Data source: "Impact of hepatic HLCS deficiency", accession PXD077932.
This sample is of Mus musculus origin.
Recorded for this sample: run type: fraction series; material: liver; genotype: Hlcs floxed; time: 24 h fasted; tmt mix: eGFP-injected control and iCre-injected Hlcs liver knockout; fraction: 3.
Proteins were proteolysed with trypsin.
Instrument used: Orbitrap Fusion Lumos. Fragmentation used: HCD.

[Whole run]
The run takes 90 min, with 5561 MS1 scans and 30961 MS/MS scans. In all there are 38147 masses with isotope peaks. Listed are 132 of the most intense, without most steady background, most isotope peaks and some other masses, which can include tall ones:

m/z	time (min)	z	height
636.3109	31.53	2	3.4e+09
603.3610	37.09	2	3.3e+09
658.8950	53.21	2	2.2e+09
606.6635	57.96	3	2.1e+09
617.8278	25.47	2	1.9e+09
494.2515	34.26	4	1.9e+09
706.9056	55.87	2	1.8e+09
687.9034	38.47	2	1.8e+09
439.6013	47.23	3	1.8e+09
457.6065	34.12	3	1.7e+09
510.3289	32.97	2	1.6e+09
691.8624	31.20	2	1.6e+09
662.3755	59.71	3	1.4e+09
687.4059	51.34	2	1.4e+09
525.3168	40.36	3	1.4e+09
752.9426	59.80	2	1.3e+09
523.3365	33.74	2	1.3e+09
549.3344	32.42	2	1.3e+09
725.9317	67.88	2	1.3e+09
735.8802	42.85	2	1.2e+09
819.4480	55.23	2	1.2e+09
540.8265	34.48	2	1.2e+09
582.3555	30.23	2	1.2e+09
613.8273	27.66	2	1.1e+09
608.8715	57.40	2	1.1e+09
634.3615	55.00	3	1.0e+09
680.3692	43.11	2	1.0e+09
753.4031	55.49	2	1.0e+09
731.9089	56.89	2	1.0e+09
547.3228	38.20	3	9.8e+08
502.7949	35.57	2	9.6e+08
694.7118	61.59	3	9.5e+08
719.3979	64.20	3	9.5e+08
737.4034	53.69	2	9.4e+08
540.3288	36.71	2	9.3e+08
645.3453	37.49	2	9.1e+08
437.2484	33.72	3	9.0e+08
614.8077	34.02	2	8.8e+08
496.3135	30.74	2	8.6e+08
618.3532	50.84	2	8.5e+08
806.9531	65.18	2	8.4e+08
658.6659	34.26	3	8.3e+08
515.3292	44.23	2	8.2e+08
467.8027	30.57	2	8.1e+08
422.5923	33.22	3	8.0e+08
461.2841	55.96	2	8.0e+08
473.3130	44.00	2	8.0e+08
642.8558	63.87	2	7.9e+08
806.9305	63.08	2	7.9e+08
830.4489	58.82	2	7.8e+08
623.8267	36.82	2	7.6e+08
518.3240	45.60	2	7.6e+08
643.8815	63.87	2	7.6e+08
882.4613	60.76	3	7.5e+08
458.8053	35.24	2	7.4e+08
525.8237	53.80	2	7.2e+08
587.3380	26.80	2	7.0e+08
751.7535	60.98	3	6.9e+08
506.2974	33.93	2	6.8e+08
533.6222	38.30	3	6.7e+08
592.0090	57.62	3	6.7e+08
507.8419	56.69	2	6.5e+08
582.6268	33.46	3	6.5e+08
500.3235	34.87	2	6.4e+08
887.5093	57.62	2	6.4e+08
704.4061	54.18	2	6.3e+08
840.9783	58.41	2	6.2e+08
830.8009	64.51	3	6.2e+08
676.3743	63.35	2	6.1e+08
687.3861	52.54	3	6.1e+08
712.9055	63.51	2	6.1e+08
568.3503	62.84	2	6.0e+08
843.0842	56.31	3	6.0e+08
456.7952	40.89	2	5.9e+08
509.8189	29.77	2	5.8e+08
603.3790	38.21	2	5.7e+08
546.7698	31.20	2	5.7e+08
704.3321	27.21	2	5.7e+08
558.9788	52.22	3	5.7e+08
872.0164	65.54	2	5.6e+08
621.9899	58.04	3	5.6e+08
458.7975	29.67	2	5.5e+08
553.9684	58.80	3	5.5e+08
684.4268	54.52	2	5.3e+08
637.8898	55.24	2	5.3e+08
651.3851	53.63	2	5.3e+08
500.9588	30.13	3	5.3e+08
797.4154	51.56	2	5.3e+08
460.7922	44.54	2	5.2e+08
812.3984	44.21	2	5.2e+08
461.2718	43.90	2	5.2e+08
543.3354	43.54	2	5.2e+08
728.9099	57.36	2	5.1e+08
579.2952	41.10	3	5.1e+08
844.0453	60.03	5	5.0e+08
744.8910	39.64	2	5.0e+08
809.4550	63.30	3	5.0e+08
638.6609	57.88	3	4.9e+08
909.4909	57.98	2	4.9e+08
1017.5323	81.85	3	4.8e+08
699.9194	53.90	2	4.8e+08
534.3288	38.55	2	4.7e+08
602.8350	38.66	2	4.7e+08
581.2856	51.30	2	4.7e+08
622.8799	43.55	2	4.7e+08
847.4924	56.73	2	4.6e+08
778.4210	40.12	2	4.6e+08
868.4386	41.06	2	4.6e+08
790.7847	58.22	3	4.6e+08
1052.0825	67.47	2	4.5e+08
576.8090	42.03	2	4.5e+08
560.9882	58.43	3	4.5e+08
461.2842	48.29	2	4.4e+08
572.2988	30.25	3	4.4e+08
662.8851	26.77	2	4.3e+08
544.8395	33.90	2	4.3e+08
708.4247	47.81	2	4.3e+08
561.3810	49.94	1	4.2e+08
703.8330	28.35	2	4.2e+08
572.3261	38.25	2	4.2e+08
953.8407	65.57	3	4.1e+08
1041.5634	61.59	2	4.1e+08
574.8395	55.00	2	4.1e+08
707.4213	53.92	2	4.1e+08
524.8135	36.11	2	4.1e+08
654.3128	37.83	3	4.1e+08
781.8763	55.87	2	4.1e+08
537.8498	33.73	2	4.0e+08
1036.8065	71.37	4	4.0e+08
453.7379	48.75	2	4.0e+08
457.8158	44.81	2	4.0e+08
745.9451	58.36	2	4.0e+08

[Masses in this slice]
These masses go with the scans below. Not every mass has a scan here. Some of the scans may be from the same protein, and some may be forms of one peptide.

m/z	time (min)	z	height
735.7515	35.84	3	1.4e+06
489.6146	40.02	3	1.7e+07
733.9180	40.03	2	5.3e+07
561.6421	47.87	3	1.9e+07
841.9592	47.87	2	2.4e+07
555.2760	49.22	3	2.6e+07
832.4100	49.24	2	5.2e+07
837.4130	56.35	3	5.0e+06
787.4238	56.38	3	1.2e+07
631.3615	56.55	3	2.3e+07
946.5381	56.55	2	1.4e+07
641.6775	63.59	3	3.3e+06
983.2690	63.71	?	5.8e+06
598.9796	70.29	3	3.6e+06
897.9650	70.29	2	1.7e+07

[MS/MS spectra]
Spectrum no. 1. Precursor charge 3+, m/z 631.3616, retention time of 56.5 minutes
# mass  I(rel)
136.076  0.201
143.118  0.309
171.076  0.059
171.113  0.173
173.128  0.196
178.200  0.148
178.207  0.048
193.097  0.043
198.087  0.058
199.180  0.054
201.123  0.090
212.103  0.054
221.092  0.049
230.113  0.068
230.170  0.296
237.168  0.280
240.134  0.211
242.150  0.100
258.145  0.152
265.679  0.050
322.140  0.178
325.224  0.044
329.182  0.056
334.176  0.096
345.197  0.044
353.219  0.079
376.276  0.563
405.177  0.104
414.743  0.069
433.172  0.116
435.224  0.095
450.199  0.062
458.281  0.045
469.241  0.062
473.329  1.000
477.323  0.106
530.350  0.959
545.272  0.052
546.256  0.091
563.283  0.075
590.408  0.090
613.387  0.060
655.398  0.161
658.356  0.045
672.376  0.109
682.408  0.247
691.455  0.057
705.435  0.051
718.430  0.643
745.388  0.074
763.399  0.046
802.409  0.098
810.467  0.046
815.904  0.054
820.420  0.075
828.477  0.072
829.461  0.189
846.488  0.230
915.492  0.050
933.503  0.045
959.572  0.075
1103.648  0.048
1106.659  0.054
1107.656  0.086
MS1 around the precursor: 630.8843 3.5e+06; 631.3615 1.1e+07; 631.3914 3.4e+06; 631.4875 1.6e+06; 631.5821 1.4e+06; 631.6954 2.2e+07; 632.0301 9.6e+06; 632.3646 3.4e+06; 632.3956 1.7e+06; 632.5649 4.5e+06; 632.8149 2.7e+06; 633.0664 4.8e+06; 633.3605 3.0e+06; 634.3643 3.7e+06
Candidate sequences:
1) AVSIQTGYLIQSTGPK(+229.16) | very high
Source protein: START domain-containing protein 10 (Stard10, Q9JMD3)
Peak labels: imm Y = 136.076, a2 = 143.118, b2 = 171.113, int(SI-CO) = 173.128, int(GY-CO) = 193.097, int(SI) = 201.123, int(QT-H2O) = 212.103, int(GY) = 221.092, int(QT) = 230.113, tag ion = 230.170, y2^2+ = 237.168, b3-H2O = 240.134, int(IQ) = 242.150, b3 = 258.145, y3^2+ = 265.679, int(TGY) = 322.140, int(SIQ) = 329.182, int(GYL) = 334.176, b4-H2O = 353.219, y1 = 376.276, y6-H2O^2+ = 414.743, int(TGYL) = 435.224, int(QTGY) = 450.199, y2 = 473.329, y3 = 530.350, y4-H2O = 613.387, y5 = 718.430, b8-H2O = 802.409, b8 = 820.420, y6-H2O = 828.477, y6-NH3 = 829.461, y6 = 846.488, b9-H2O = 915.492, b9 = 933.503, y7 = 959.572

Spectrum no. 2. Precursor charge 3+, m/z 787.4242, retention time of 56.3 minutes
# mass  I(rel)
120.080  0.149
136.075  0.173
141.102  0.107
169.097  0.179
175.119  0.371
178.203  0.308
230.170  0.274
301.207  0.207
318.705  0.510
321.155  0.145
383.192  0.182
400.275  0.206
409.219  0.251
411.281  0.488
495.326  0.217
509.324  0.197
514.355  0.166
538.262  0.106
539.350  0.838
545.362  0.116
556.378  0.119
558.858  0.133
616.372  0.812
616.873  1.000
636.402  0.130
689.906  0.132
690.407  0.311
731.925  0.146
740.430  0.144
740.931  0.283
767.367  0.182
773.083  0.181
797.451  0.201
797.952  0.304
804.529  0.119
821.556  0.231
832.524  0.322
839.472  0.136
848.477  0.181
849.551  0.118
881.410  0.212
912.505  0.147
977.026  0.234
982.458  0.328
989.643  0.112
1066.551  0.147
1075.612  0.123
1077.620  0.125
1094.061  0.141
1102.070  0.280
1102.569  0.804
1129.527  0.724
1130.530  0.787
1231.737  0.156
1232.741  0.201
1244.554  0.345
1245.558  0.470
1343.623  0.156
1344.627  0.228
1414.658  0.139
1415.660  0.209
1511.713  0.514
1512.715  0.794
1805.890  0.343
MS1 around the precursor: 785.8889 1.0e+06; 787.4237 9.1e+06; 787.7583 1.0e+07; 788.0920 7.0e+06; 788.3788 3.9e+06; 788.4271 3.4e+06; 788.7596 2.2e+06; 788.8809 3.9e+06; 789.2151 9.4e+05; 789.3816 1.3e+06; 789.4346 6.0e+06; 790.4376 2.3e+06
Candidate sequences:
1) (+229.16)-AVRPPVPAVDFTNTQEAYR | very high
Source protein: Proline dehydrogenase 1, mitochondrial (Prodh, Q9WU79)
Peak labels: imm F = 120.080, imm Y = 136.075, int(PA-CO) = 141.102, int(PA) = 169.097, y1 = 175.119, tag ion = 230.170, b1 = 301.207, b4-NH3^2+ = 318.705, y2-NH3 = 321.155, int(PAVD) = 383.192, b2 = 400.275, y3 = 409.219, b8^2+ = 509.324, y4 = 538.262, b3-NH3 = 539.350, b3 = 556.378, b9^2+ = 558.858, b10^2+ = 616.372, b10^2+ isotope = 616.873, b4-NH3 = 636.402, b11^2+ = 689.906, b12^2+ = 740.430, y6 = 767.367, b13^2+ = 797.451, b13^2+ isotope = 797.952, a6 = 821.556, b6-NH3 = 832.524, b6 = 849.551, y7 = 881.410, y8 = 982.458, y9 = 1129.527, y9 isotope = 1130.530, b10 = 1231.737, b10 isotope = 1232.741, y10 = 1244.554, y10 isotope = 1245.558, y11 = 1343.623, y11 isotope = 1344.627, y12 = 1414.658, y12 isotope = 1415.660, y13 = 1511.713, y13 isotope = 1512.715

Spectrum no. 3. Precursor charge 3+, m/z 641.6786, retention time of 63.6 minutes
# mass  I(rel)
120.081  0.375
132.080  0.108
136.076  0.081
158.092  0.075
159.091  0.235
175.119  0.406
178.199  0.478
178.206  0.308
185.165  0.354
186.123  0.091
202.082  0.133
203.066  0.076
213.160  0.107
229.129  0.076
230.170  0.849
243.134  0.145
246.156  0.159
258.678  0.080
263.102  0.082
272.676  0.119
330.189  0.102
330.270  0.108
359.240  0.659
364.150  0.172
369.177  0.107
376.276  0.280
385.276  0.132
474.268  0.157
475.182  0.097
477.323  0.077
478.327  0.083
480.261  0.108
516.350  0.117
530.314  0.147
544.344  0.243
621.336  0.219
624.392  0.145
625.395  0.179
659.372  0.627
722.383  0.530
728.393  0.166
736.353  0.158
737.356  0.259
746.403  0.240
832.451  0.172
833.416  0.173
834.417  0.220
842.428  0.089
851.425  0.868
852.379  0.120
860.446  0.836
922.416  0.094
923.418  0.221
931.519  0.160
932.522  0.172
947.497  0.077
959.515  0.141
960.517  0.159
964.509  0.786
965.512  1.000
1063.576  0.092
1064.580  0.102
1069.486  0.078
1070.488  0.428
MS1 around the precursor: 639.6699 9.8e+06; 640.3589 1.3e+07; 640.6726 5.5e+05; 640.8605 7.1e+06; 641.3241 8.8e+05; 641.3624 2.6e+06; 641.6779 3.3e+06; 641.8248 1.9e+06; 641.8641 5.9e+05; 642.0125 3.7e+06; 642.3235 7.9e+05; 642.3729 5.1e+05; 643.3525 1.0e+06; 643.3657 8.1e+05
Candidate sequences:
1) K(+229.16)WDSNVIETFDIAR | high
2) (+229.16)-KWDSNVIETFDIAR | very low
Same sequence; the site is what is uncertain.
Source protein: START domain-containing protein 10 (Stard10, Q9JMD3)
Peak labels (best match): imm F = 120.081, y1-NH3 = 158.092, imm W = 159.091, y1 = 175.119, int(VI-CO) = 185.165, int(SN) = 202.082, int(DS) = 203.066, int(VI) = 213.160, y2-NH3 = 229.129, tag ion = 230.170, int(IE) = 243.134, y2 = 246.156, int(FD) = 263.102, b2^2+ = 272.676, b3^2+ = 330.189, a1 = 330.270, y3 = 359.240, int(TFD) = 364.150, y4 = 474.268, b6^2+ = 480.261, a2 = 516.350, b2 = 544.344, y5 = 621.336, b3 = 659.372, y6 = 722.383, b4-H2O = 728.393, b4 = 746.403, a5 = 832.451, y7-H2O = 833.416, b5-H2O = 842.428, y7 = 851.425, b5 = 860.446, a6 = 931.519, a6 isotope = 932.522, b6 = 959.515, b6 isotope = 960.517, y8 = 964.509, y9 = 1063.576, y9 isotope = 1064.580

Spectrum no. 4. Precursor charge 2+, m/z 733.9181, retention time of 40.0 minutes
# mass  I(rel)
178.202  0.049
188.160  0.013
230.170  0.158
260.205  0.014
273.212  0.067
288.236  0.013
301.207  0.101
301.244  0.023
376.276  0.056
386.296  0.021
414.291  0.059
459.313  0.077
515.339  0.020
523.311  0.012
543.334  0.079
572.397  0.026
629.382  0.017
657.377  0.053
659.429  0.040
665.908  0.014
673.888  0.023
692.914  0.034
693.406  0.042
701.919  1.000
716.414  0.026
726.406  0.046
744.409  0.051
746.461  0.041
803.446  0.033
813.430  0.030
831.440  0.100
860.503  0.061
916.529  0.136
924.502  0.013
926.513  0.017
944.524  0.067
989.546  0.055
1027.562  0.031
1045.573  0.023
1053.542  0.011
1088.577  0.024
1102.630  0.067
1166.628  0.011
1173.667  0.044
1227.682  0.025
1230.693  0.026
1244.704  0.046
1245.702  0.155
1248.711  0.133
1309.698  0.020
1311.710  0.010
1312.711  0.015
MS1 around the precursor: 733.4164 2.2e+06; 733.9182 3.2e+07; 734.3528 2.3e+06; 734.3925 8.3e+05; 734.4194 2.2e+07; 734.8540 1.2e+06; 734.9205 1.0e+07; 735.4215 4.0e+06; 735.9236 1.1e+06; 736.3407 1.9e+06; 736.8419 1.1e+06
Candidate sequences:
1) (+229.16)-ALENSSIM(+15.99)K(+229.16) | very high
Source protein: Proline dehydrogenase 1, mitochondrial (Prodh, Q9WU79)
Peak labels: tag ion = 230.170, a1 = 273.212, b1 = 301.207, y1 = 376.276, a2 = 386.296, b2 = 414.291, y2-CH4SO = 459.313, a3 = 515.339, y2 = 523.311, b3 = 543.334, y3-CH4SO = 572.397, a4 = 629.382, b4 = 657.377, y4-CH4SO = 659.429, p-CH4SO^2+ = 701.919, a5 = 716.414, b5-H2O = 726.406, b5 = 744.409, y5-CH4SO = 746.461, a6 = 803.446, b6-H2O = 813.430, b6 = 831.440, y6-CH4SO = 860.503, a7 = 916.529, y6 = 924.502, b7-H2O = 926.513, b7 = 944.524, y7-CH4SO = 989.546, b8-CH4SO = 1027.562, y7 = 1053.542, y8-CH4SO = 1102.630, y8 = 1166.628

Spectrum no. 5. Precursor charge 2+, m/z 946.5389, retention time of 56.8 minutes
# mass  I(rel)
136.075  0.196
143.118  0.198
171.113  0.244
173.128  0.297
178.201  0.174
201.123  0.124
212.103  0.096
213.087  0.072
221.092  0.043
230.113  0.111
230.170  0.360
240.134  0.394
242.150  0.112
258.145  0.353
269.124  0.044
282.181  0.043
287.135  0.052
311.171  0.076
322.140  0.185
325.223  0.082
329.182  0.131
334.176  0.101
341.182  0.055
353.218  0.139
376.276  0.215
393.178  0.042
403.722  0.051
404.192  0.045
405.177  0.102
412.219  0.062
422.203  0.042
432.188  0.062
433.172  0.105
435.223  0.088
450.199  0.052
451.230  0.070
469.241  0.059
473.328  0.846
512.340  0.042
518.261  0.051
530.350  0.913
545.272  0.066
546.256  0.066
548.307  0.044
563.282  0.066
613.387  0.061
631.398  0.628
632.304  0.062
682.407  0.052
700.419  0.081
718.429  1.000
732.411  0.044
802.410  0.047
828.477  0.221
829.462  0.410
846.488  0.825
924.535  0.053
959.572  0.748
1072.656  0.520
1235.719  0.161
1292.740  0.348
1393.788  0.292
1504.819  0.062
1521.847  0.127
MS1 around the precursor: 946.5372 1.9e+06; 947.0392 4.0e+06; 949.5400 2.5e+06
Same neutral mass as scan 1, in a different charge state and at about the same time. Recurring here: that scan's b2, b3, y1, y2, y3, y5, y6 and y7.
Candidate sequences:
1) AVSIQTGYLIQSTGPK(+229.16) | very high
Source protein: START domain-containing protein 10 (Stard10, Q9JMD3)
Peak labels: imm Y = 136.075, a2 = 143.118, b2 = 171.113, int(SI-CO) = 173.128, int(SI) = 201.123, int(QT-H2O) = 212.103, int(GY) = 221.092, int(QT) = 230.113, tag ion = 230.170, b3-H2O = 240.134, int(IQ) = 242.150, b3 = 258.145, int(QTG-H2O) = 269.124, int(QTG) = 287.135, int(SIQ-H2O) = 311.171, int(TGY) = 322.140, int(SIQ) = 329.182, int(GYL) = 334.176, b4-H2O = 353.218, y1 = 376.276, int(TGYL) = 435.223, int(QTGY) = 450.199, y2 = 473.328, y3-H2O = 512.340, y3 = 530.350, y4-H2O = 613.387, y4 = 631.398, y5-H2O = 700.419, y5 = 718.429, b8-H2O = 802.410, y6-H2O = 828.477, y6-NH3 = 829.462, y6 = 846.488, y7 = 959.572, y8 = 1072.656, y9 = 1235.719, y10 = 1292.740, y11 = 1393.788, y12-NH3 = 1504.819, y12 = 1521.847

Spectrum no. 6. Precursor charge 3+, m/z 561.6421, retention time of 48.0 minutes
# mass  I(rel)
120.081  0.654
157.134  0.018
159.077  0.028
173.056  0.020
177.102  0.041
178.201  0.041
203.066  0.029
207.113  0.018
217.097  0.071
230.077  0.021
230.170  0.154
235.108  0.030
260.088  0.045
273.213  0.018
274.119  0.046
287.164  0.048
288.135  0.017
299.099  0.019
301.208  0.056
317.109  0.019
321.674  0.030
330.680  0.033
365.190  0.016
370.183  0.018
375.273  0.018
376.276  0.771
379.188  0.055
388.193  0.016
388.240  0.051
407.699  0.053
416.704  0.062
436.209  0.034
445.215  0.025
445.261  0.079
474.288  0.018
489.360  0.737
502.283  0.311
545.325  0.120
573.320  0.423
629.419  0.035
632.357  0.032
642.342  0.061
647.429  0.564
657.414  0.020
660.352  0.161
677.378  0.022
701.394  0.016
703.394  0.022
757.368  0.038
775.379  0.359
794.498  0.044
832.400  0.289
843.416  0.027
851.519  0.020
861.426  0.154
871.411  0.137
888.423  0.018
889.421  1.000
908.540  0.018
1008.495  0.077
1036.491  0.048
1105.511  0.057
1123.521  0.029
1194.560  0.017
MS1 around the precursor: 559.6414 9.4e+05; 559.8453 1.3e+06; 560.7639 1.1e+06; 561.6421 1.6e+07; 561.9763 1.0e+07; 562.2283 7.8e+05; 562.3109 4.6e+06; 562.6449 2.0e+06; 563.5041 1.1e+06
Candidate sequences:
1) (+229.16)-ASGGASDGGFSAIK(+229.16) | very high
Source protein: Proline dehydrogenase 1, mitochondrial (Prodh, Q9WU79)
Peak labels: imm F = 120.081, int(AS) = 159.077, int(DG) = 173.056, int(SD) = 203.066, int(FS-CO) = 207.113, int(FS-H2O) = 217.097, int(DGG) = 230.077, tag ion = 230.170, int(FS) = 235.108, int(SDG) = 260.088, a1 = 273.213, b1 = 301.208, int(SDGG) = 317.109, y1 = 376.276, b2 = 388.240, b3 = 445.261, a4 = 474.288, y2 = 489.360, b4 = 502.283, a5 = 545.325, b5 = 573.320, y4-H2O = 629.419, a6 = 632.357, b6-H2O = 642.342, y4 = 647.429, b6 = 660.352, b7-H2O = 757.368, b7 = 775.379, y5 = 794.498, b8 = 832.400, y6 = 851.519, a9 = 861.426, b9-H2O = 871.411, b9 = 889.421, y7 = 908.540, a10 = 1008.495, b10 = 1036.491, b11-H2O = 1105.511, b11 = 1123.521, b12 = 1194.560

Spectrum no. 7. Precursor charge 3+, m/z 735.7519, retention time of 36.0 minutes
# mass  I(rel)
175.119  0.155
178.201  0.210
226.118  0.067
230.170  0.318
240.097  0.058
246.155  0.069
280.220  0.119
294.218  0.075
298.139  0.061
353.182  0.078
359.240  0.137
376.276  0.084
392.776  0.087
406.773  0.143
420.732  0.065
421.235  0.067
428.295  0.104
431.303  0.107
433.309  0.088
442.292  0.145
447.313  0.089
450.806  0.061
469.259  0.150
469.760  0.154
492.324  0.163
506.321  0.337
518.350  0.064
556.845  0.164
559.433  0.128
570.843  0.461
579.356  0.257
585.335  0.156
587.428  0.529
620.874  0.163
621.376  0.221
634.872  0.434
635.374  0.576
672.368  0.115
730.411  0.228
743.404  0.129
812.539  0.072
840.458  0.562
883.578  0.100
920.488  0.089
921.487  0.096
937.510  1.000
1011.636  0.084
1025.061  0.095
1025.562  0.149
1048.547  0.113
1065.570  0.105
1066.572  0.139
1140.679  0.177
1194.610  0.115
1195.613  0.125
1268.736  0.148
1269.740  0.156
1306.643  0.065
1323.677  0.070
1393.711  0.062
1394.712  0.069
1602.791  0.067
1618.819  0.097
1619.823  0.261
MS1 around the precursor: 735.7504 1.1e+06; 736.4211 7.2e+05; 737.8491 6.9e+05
Candidate sequences:
1) (+229.16)-K(+229.16)PQAQEQPPASPEALR | very high
Source protein: Proline dehydrogenase 1, mitochondrial (Prodh, Q9WU79)
Peak labels: y1 = 175.119, int(PQ) = 226.118, tag ion = 230.170, b1^2+ = 294.218, int(PEA) = 298.139, int(PPAS) = 353.182, y3 = 359.240, b3^2+ = 406.773, y8^2+ = 420.732, y8^2+ isotope = 421.235, b4^2+ = 442.292, y9^2+ = 469.259, y9^2+ isotope = 469.760, b5^2+ = 506.321, a1 = 559.433, b6^2+ = 570.843, y5 = 585.335, b1 = 587.428, b7^2+ = 634.872, b7^2+ isotope = 635.374, y6 = 672.368, y7 = 743.404, b3 = 812.539, y8 = 840.458, b4 = 883.578, y9-NH3 = 920.488, y9-NH3 isotope = 921.487, y9 = 937.510, b5 = 1011.636, y10-NH3 = 1048.547, y10 = 1065.570, y10 isotope = 1066.572, b6 = 1140.679, y11 = 1194.610, y11 isotope = 1195.613, b7 = 1268.736, b7 isotope = 1269.740, y13 = 1393.711, y13 isotope = 1394.712, y15 = 1618.819

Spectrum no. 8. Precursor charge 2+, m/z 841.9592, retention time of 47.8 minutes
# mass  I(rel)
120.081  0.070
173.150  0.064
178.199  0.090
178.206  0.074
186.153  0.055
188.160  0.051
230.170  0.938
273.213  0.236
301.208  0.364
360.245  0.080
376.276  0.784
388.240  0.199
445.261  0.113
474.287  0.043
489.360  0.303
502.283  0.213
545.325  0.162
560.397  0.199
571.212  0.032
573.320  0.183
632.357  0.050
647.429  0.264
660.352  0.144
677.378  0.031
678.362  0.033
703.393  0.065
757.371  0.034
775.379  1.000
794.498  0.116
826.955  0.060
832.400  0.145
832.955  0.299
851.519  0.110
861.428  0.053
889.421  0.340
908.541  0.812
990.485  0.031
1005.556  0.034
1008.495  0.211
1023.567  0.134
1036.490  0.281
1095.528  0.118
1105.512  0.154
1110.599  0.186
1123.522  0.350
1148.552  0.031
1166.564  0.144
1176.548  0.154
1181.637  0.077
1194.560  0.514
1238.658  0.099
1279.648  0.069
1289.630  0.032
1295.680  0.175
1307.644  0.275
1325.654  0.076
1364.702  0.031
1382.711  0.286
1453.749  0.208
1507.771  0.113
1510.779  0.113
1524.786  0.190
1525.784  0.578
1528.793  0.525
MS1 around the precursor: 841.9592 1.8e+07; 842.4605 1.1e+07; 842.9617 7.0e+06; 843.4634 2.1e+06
Same neutral mass as scan 6, at another charge and at about the same time. The peaks in common include that scan's b11, b12, y1, y2, y4, y5, y6 and y7.
Candidate sequences:
1) (+229.16)-ASGGASDGGFSAIK(+229.16) | very high
Source protein: Proline dehydrogenase 1, mitochondrial (Prodh, Q9WU79)
Peak labels: imm F = 120.081, tag ion = 230.170, a1 = 273.213, b1 = 301.208, a2 = 360.245, y1 = 376.276, b2 = 388.240, b3 = 445.261, a4 = 474.287, y2 = 489.360, b4 = 502.283, a5 = 545.325, y3 = 560.397, b5 = 573.320, a6 = 632.357, y4 = 647.429, b6 = 660.352, b7-H2O = 757.371, b7 = 775.379, y5 = 794.498, b8 = 832.400, p-H2O^2+ = 832.955, y6 = 851.519, a9 = 861.428, b9 = 889.421, y7 = 908.541, y8-H2O = 1005.556, a10 = 1008.495, y8 = 1023.567, b10 = 1036.490, a11 = 1095.528, b11-H2O = 1105.512, y9 = 1110.599, b11 = 1123.522, a12 = 1166.564, b12-H2O = 1176.548, y10 = 1181.637, b12 = 1194.560, y11 = 1238.658, a13 = 1279.648, b13-H2O = 1289.630, y12 = 1295.680, b13 = 1307.644, y13-H2O = 1364.702, y13 = 1382.711

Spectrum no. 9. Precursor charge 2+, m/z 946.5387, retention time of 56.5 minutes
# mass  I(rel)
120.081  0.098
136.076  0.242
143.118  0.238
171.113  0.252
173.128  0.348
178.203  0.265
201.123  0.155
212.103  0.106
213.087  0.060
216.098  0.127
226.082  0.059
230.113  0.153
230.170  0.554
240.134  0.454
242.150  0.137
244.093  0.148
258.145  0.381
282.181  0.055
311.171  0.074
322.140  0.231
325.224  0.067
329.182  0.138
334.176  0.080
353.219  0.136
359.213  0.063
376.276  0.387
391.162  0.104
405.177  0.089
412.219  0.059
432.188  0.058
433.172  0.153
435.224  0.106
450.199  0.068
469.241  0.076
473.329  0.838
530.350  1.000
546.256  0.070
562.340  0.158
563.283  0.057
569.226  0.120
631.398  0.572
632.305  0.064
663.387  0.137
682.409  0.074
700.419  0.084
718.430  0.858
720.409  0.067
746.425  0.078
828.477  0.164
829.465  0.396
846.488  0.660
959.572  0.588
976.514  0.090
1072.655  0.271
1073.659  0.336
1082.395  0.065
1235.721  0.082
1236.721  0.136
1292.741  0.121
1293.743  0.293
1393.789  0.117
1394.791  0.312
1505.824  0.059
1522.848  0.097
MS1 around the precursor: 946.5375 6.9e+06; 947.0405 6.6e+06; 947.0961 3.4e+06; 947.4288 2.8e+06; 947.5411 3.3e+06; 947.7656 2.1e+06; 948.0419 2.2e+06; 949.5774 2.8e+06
Same neutral mass as scan 1, at another charge and at about the same time. The peaks in common include that scan's b2, b3, y1, y2, y3, y5, y6 and y7.
Candidate sequences:
1) AVSIQTGYLIQSTGPK(+229.16) | very high
Source protein: START domain-containing protein 10 (Stard10, Q9JMD3)
Peak labels: imm Y = 136.076, a2 = 143.118, b2 = 171.113, int(SI-CO) = 173.128, int(SI) = 201.123, int(QT-H2O) = 212.103, int(QS) = 216.098, int(QT) = 230.113, tag ion = 230.170, b3-H2O = 240.134, int(IQ) = 242.150, b3 = 258.145, int(SIQ-H2O) = 311.171, int(TGY) = 322.140, int(SIQ) = 329.182, int(GYL) = 334.176, b4-H2O = 353.219, y1 = 376.276, int(TGYL) = 435.224, int(QTGY) = 450.199, y2 = 473.329, y3 = 530.350, y4 = 631.398, y5-H2O = 700.419, y5 = 718.430, y6-H2O = 828.477, y6-NH3 = 829.465, y6 = 846.488, y7 = 959.572, y8 = 1072.655, y8 isotope = 1073.659, y9 = 1235.721, y10 = 1292.741, y11 = 1393.789

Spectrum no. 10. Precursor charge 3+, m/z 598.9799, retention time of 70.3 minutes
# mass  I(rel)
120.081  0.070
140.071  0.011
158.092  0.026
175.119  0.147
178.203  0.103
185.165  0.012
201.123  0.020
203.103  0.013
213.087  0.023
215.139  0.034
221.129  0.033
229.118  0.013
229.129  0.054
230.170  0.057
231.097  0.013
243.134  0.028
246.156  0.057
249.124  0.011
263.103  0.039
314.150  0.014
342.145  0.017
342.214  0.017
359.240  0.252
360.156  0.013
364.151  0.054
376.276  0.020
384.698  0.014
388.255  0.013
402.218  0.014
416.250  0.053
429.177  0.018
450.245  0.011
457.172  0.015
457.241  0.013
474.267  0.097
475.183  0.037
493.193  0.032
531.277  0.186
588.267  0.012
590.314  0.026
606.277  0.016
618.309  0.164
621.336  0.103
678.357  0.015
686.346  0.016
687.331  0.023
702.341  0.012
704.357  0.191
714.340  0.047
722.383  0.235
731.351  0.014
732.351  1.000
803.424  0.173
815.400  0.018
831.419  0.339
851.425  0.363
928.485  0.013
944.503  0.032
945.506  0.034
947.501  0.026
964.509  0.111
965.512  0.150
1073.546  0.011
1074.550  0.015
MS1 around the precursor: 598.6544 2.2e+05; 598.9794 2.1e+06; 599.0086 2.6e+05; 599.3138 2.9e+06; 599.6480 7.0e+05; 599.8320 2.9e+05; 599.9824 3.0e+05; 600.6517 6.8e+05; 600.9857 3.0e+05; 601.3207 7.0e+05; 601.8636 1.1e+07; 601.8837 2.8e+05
Against scan 3, this peptide measures about 128.10 Da lighter. Shared peaks include scan 3's y1, y2, y3, y4, y5, y6, y7 and y8. Moved by the same mass: that scan's b2 to 416.250 (b1 here), b3 to 531.277 (b2 here), b4 to 618.309 (b3 here), b5 to 732.351 (b4 here), b6 to 831.419 (b5 here).
Candidate sequences:
1) (+229.16)-WDSNVIETFDIAR | very high
Source protein: START domain-containing protein 10 (Stard10, Q9JMD3)
Peak labels: imm F = 120.081, y1-NH3 = 158.092, y1 = 175.119, int(DI-CO) = 201.123, int(ET-CO) = 203.103, int(ET-H2O) = 213.087, int(IE-CO) = 215.139, int(TF-CO) = 221.129, int(DI) = 229.118, y2-NH3 = 229.129, tag ion = 230.170, int(ET) = 231.097, int(IE) = 243.134, y2 = 246.156, int(TF) = 249.124, int(FD) = 263.103, y3-NH3 = 342.214, y3 = 359.240, int(TFD) = 364.151, a1 = 388.255, b1 = 416.250, y4-NH3 = 457.241, y4 = 474.267, int(ETFD) = 493.193, b2 = 531.277, a3 = 590.314, b3 = 618.309, y5 = 621.336, a4 = 704.357, b4-H2O = 714.340, y6 = 722.383, b4 = 732.351, a5 = 803.424, b5 = 831.419, y7 = 851.425, b6 = 944.503, b6 isotope = 945.506, y8 = 964.509, b7 = 1073.546, b7 isotope = 1074.550

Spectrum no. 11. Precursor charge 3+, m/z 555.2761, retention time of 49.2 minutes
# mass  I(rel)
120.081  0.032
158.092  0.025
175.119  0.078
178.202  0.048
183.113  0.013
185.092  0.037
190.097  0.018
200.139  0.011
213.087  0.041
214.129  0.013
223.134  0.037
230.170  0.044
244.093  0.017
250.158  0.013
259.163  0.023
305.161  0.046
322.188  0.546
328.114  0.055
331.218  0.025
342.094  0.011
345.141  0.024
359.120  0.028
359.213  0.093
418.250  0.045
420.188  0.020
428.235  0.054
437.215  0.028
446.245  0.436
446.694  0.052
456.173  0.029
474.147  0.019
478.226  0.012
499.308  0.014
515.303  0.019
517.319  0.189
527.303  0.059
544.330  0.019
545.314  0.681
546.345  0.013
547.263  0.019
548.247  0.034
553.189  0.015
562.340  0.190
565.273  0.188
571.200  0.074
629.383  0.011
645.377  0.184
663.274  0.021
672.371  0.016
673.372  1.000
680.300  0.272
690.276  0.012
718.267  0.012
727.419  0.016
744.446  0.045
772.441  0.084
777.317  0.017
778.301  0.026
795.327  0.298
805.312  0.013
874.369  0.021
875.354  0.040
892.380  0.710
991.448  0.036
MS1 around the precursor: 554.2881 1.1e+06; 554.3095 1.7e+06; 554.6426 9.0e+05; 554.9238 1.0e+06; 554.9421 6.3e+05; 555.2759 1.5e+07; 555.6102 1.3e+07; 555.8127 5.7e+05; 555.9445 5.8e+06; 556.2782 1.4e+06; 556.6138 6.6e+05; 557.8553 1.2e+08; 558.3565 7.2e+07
Candidate sequences:
1) (+229.16)-ESVQVPDDQDFR | very high
Source protein: START domain-containing protein 10 (Stard10, Q9JMD3)
Peak labels: imm F = 120.081, y1-NH3 = 158.092, y1 = 175.119, int(PD-CO) = 185.092, int(PD) = 213.087, tag ion = 230.170, int(DQ) = 244.093, y2-NH3 = 305.161, y2 = 322.188, int(PDD) = 328.114, a1 = 331.218, int(DDQ) = 359.120, b1 = 359.213, a2 = 418.250, y3-NH3 = 420.188, b2-H2O = 428.235, y3 = 437.215, b2 = 446.245, y7^2+ = 446.694, int(PDDQ) = 456.173, int(DDQD) = 474.147, a3 = 517.319, b3-H2O = 527.303, b3 = 545.314, y4-H2O = 547.263, y4-NH3 = 548.247, y4 = 565.273, int(PDDQD) = 571.200, a4 = 645.377, y5-NH3 = 663.274, b4 = 673.372, y5 = 680.300, int(PDDQDF) = 718.267, a5 = 744.446, b5 = 772.441, y6-H2O = 777.317, y6-NH3 = 778.301, y6 = 795.327, y7-H2O = 874.369, y7-NH3 = 875.354, y7 = 892.380, y8 = 991.448

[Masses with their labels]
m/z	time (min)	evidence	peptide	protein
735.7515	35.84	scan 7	(+229.16)-K(+229.16)PQAQEQPPASPEALR	Prodh
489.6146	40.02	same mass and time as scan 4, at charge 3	(+229.16)-ALENSSIM(+15.99)K(+229.16)	Prodh
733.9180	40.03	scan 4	(+229.16)-ALENSSIM(+15.99)K(+229.16)	Prodh
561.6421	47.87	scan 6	(+229.16)-ASGGASDGGFSAIK(+229.16)	Prodh
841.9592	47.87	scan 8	(+229.16)-ASGGASDGGFSAIK(+229.16)	Prodh
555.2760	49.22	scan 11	(+229.16)-ESVQVPDDQDFR	Stard10
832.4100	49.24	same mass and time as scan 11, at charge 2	(+229.16)-ESVQVPDDQDFR	Stard10
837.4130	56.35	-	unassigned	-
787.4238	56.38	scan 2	(+229.16)-AVRPPVPAVDFTNTQEAYR	Prodh
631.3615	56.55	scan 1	AVSIQTGYLIQSTGPK(+229.16)	Stard10
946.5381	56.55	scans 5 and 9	AVSIQTGYLIQSTGPK(+229.16)	Stard10
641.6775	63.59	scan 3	K(+229.16)WDSNVIETFDIAR (site uncertain)	Stard10
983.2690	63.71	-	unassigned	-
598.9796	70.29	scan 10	(+229.16)-WDSNVIETFDIAR	Stard10
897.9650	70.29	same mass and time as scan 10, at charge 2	(+229.16)-WDSNVIETFDIAR	Stard10

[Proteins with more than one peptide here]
- Scans 1, 3, 5, 9, 10 and 11: 4 peptides of START domain-containing protein 10 (Stard10, Q9JMD3). These scans cover residues 20-31, 94-107 and 164-179 of its 291 residues.
- Scans 2, 4, 6, 7 and 8: 4 peptides of Proline dehydrogenase 1, mitochondrial (Prodh, Q9WU79). These scans cover residues 22-37, 44-62, 220-233 and 564-572 of its 599 residues.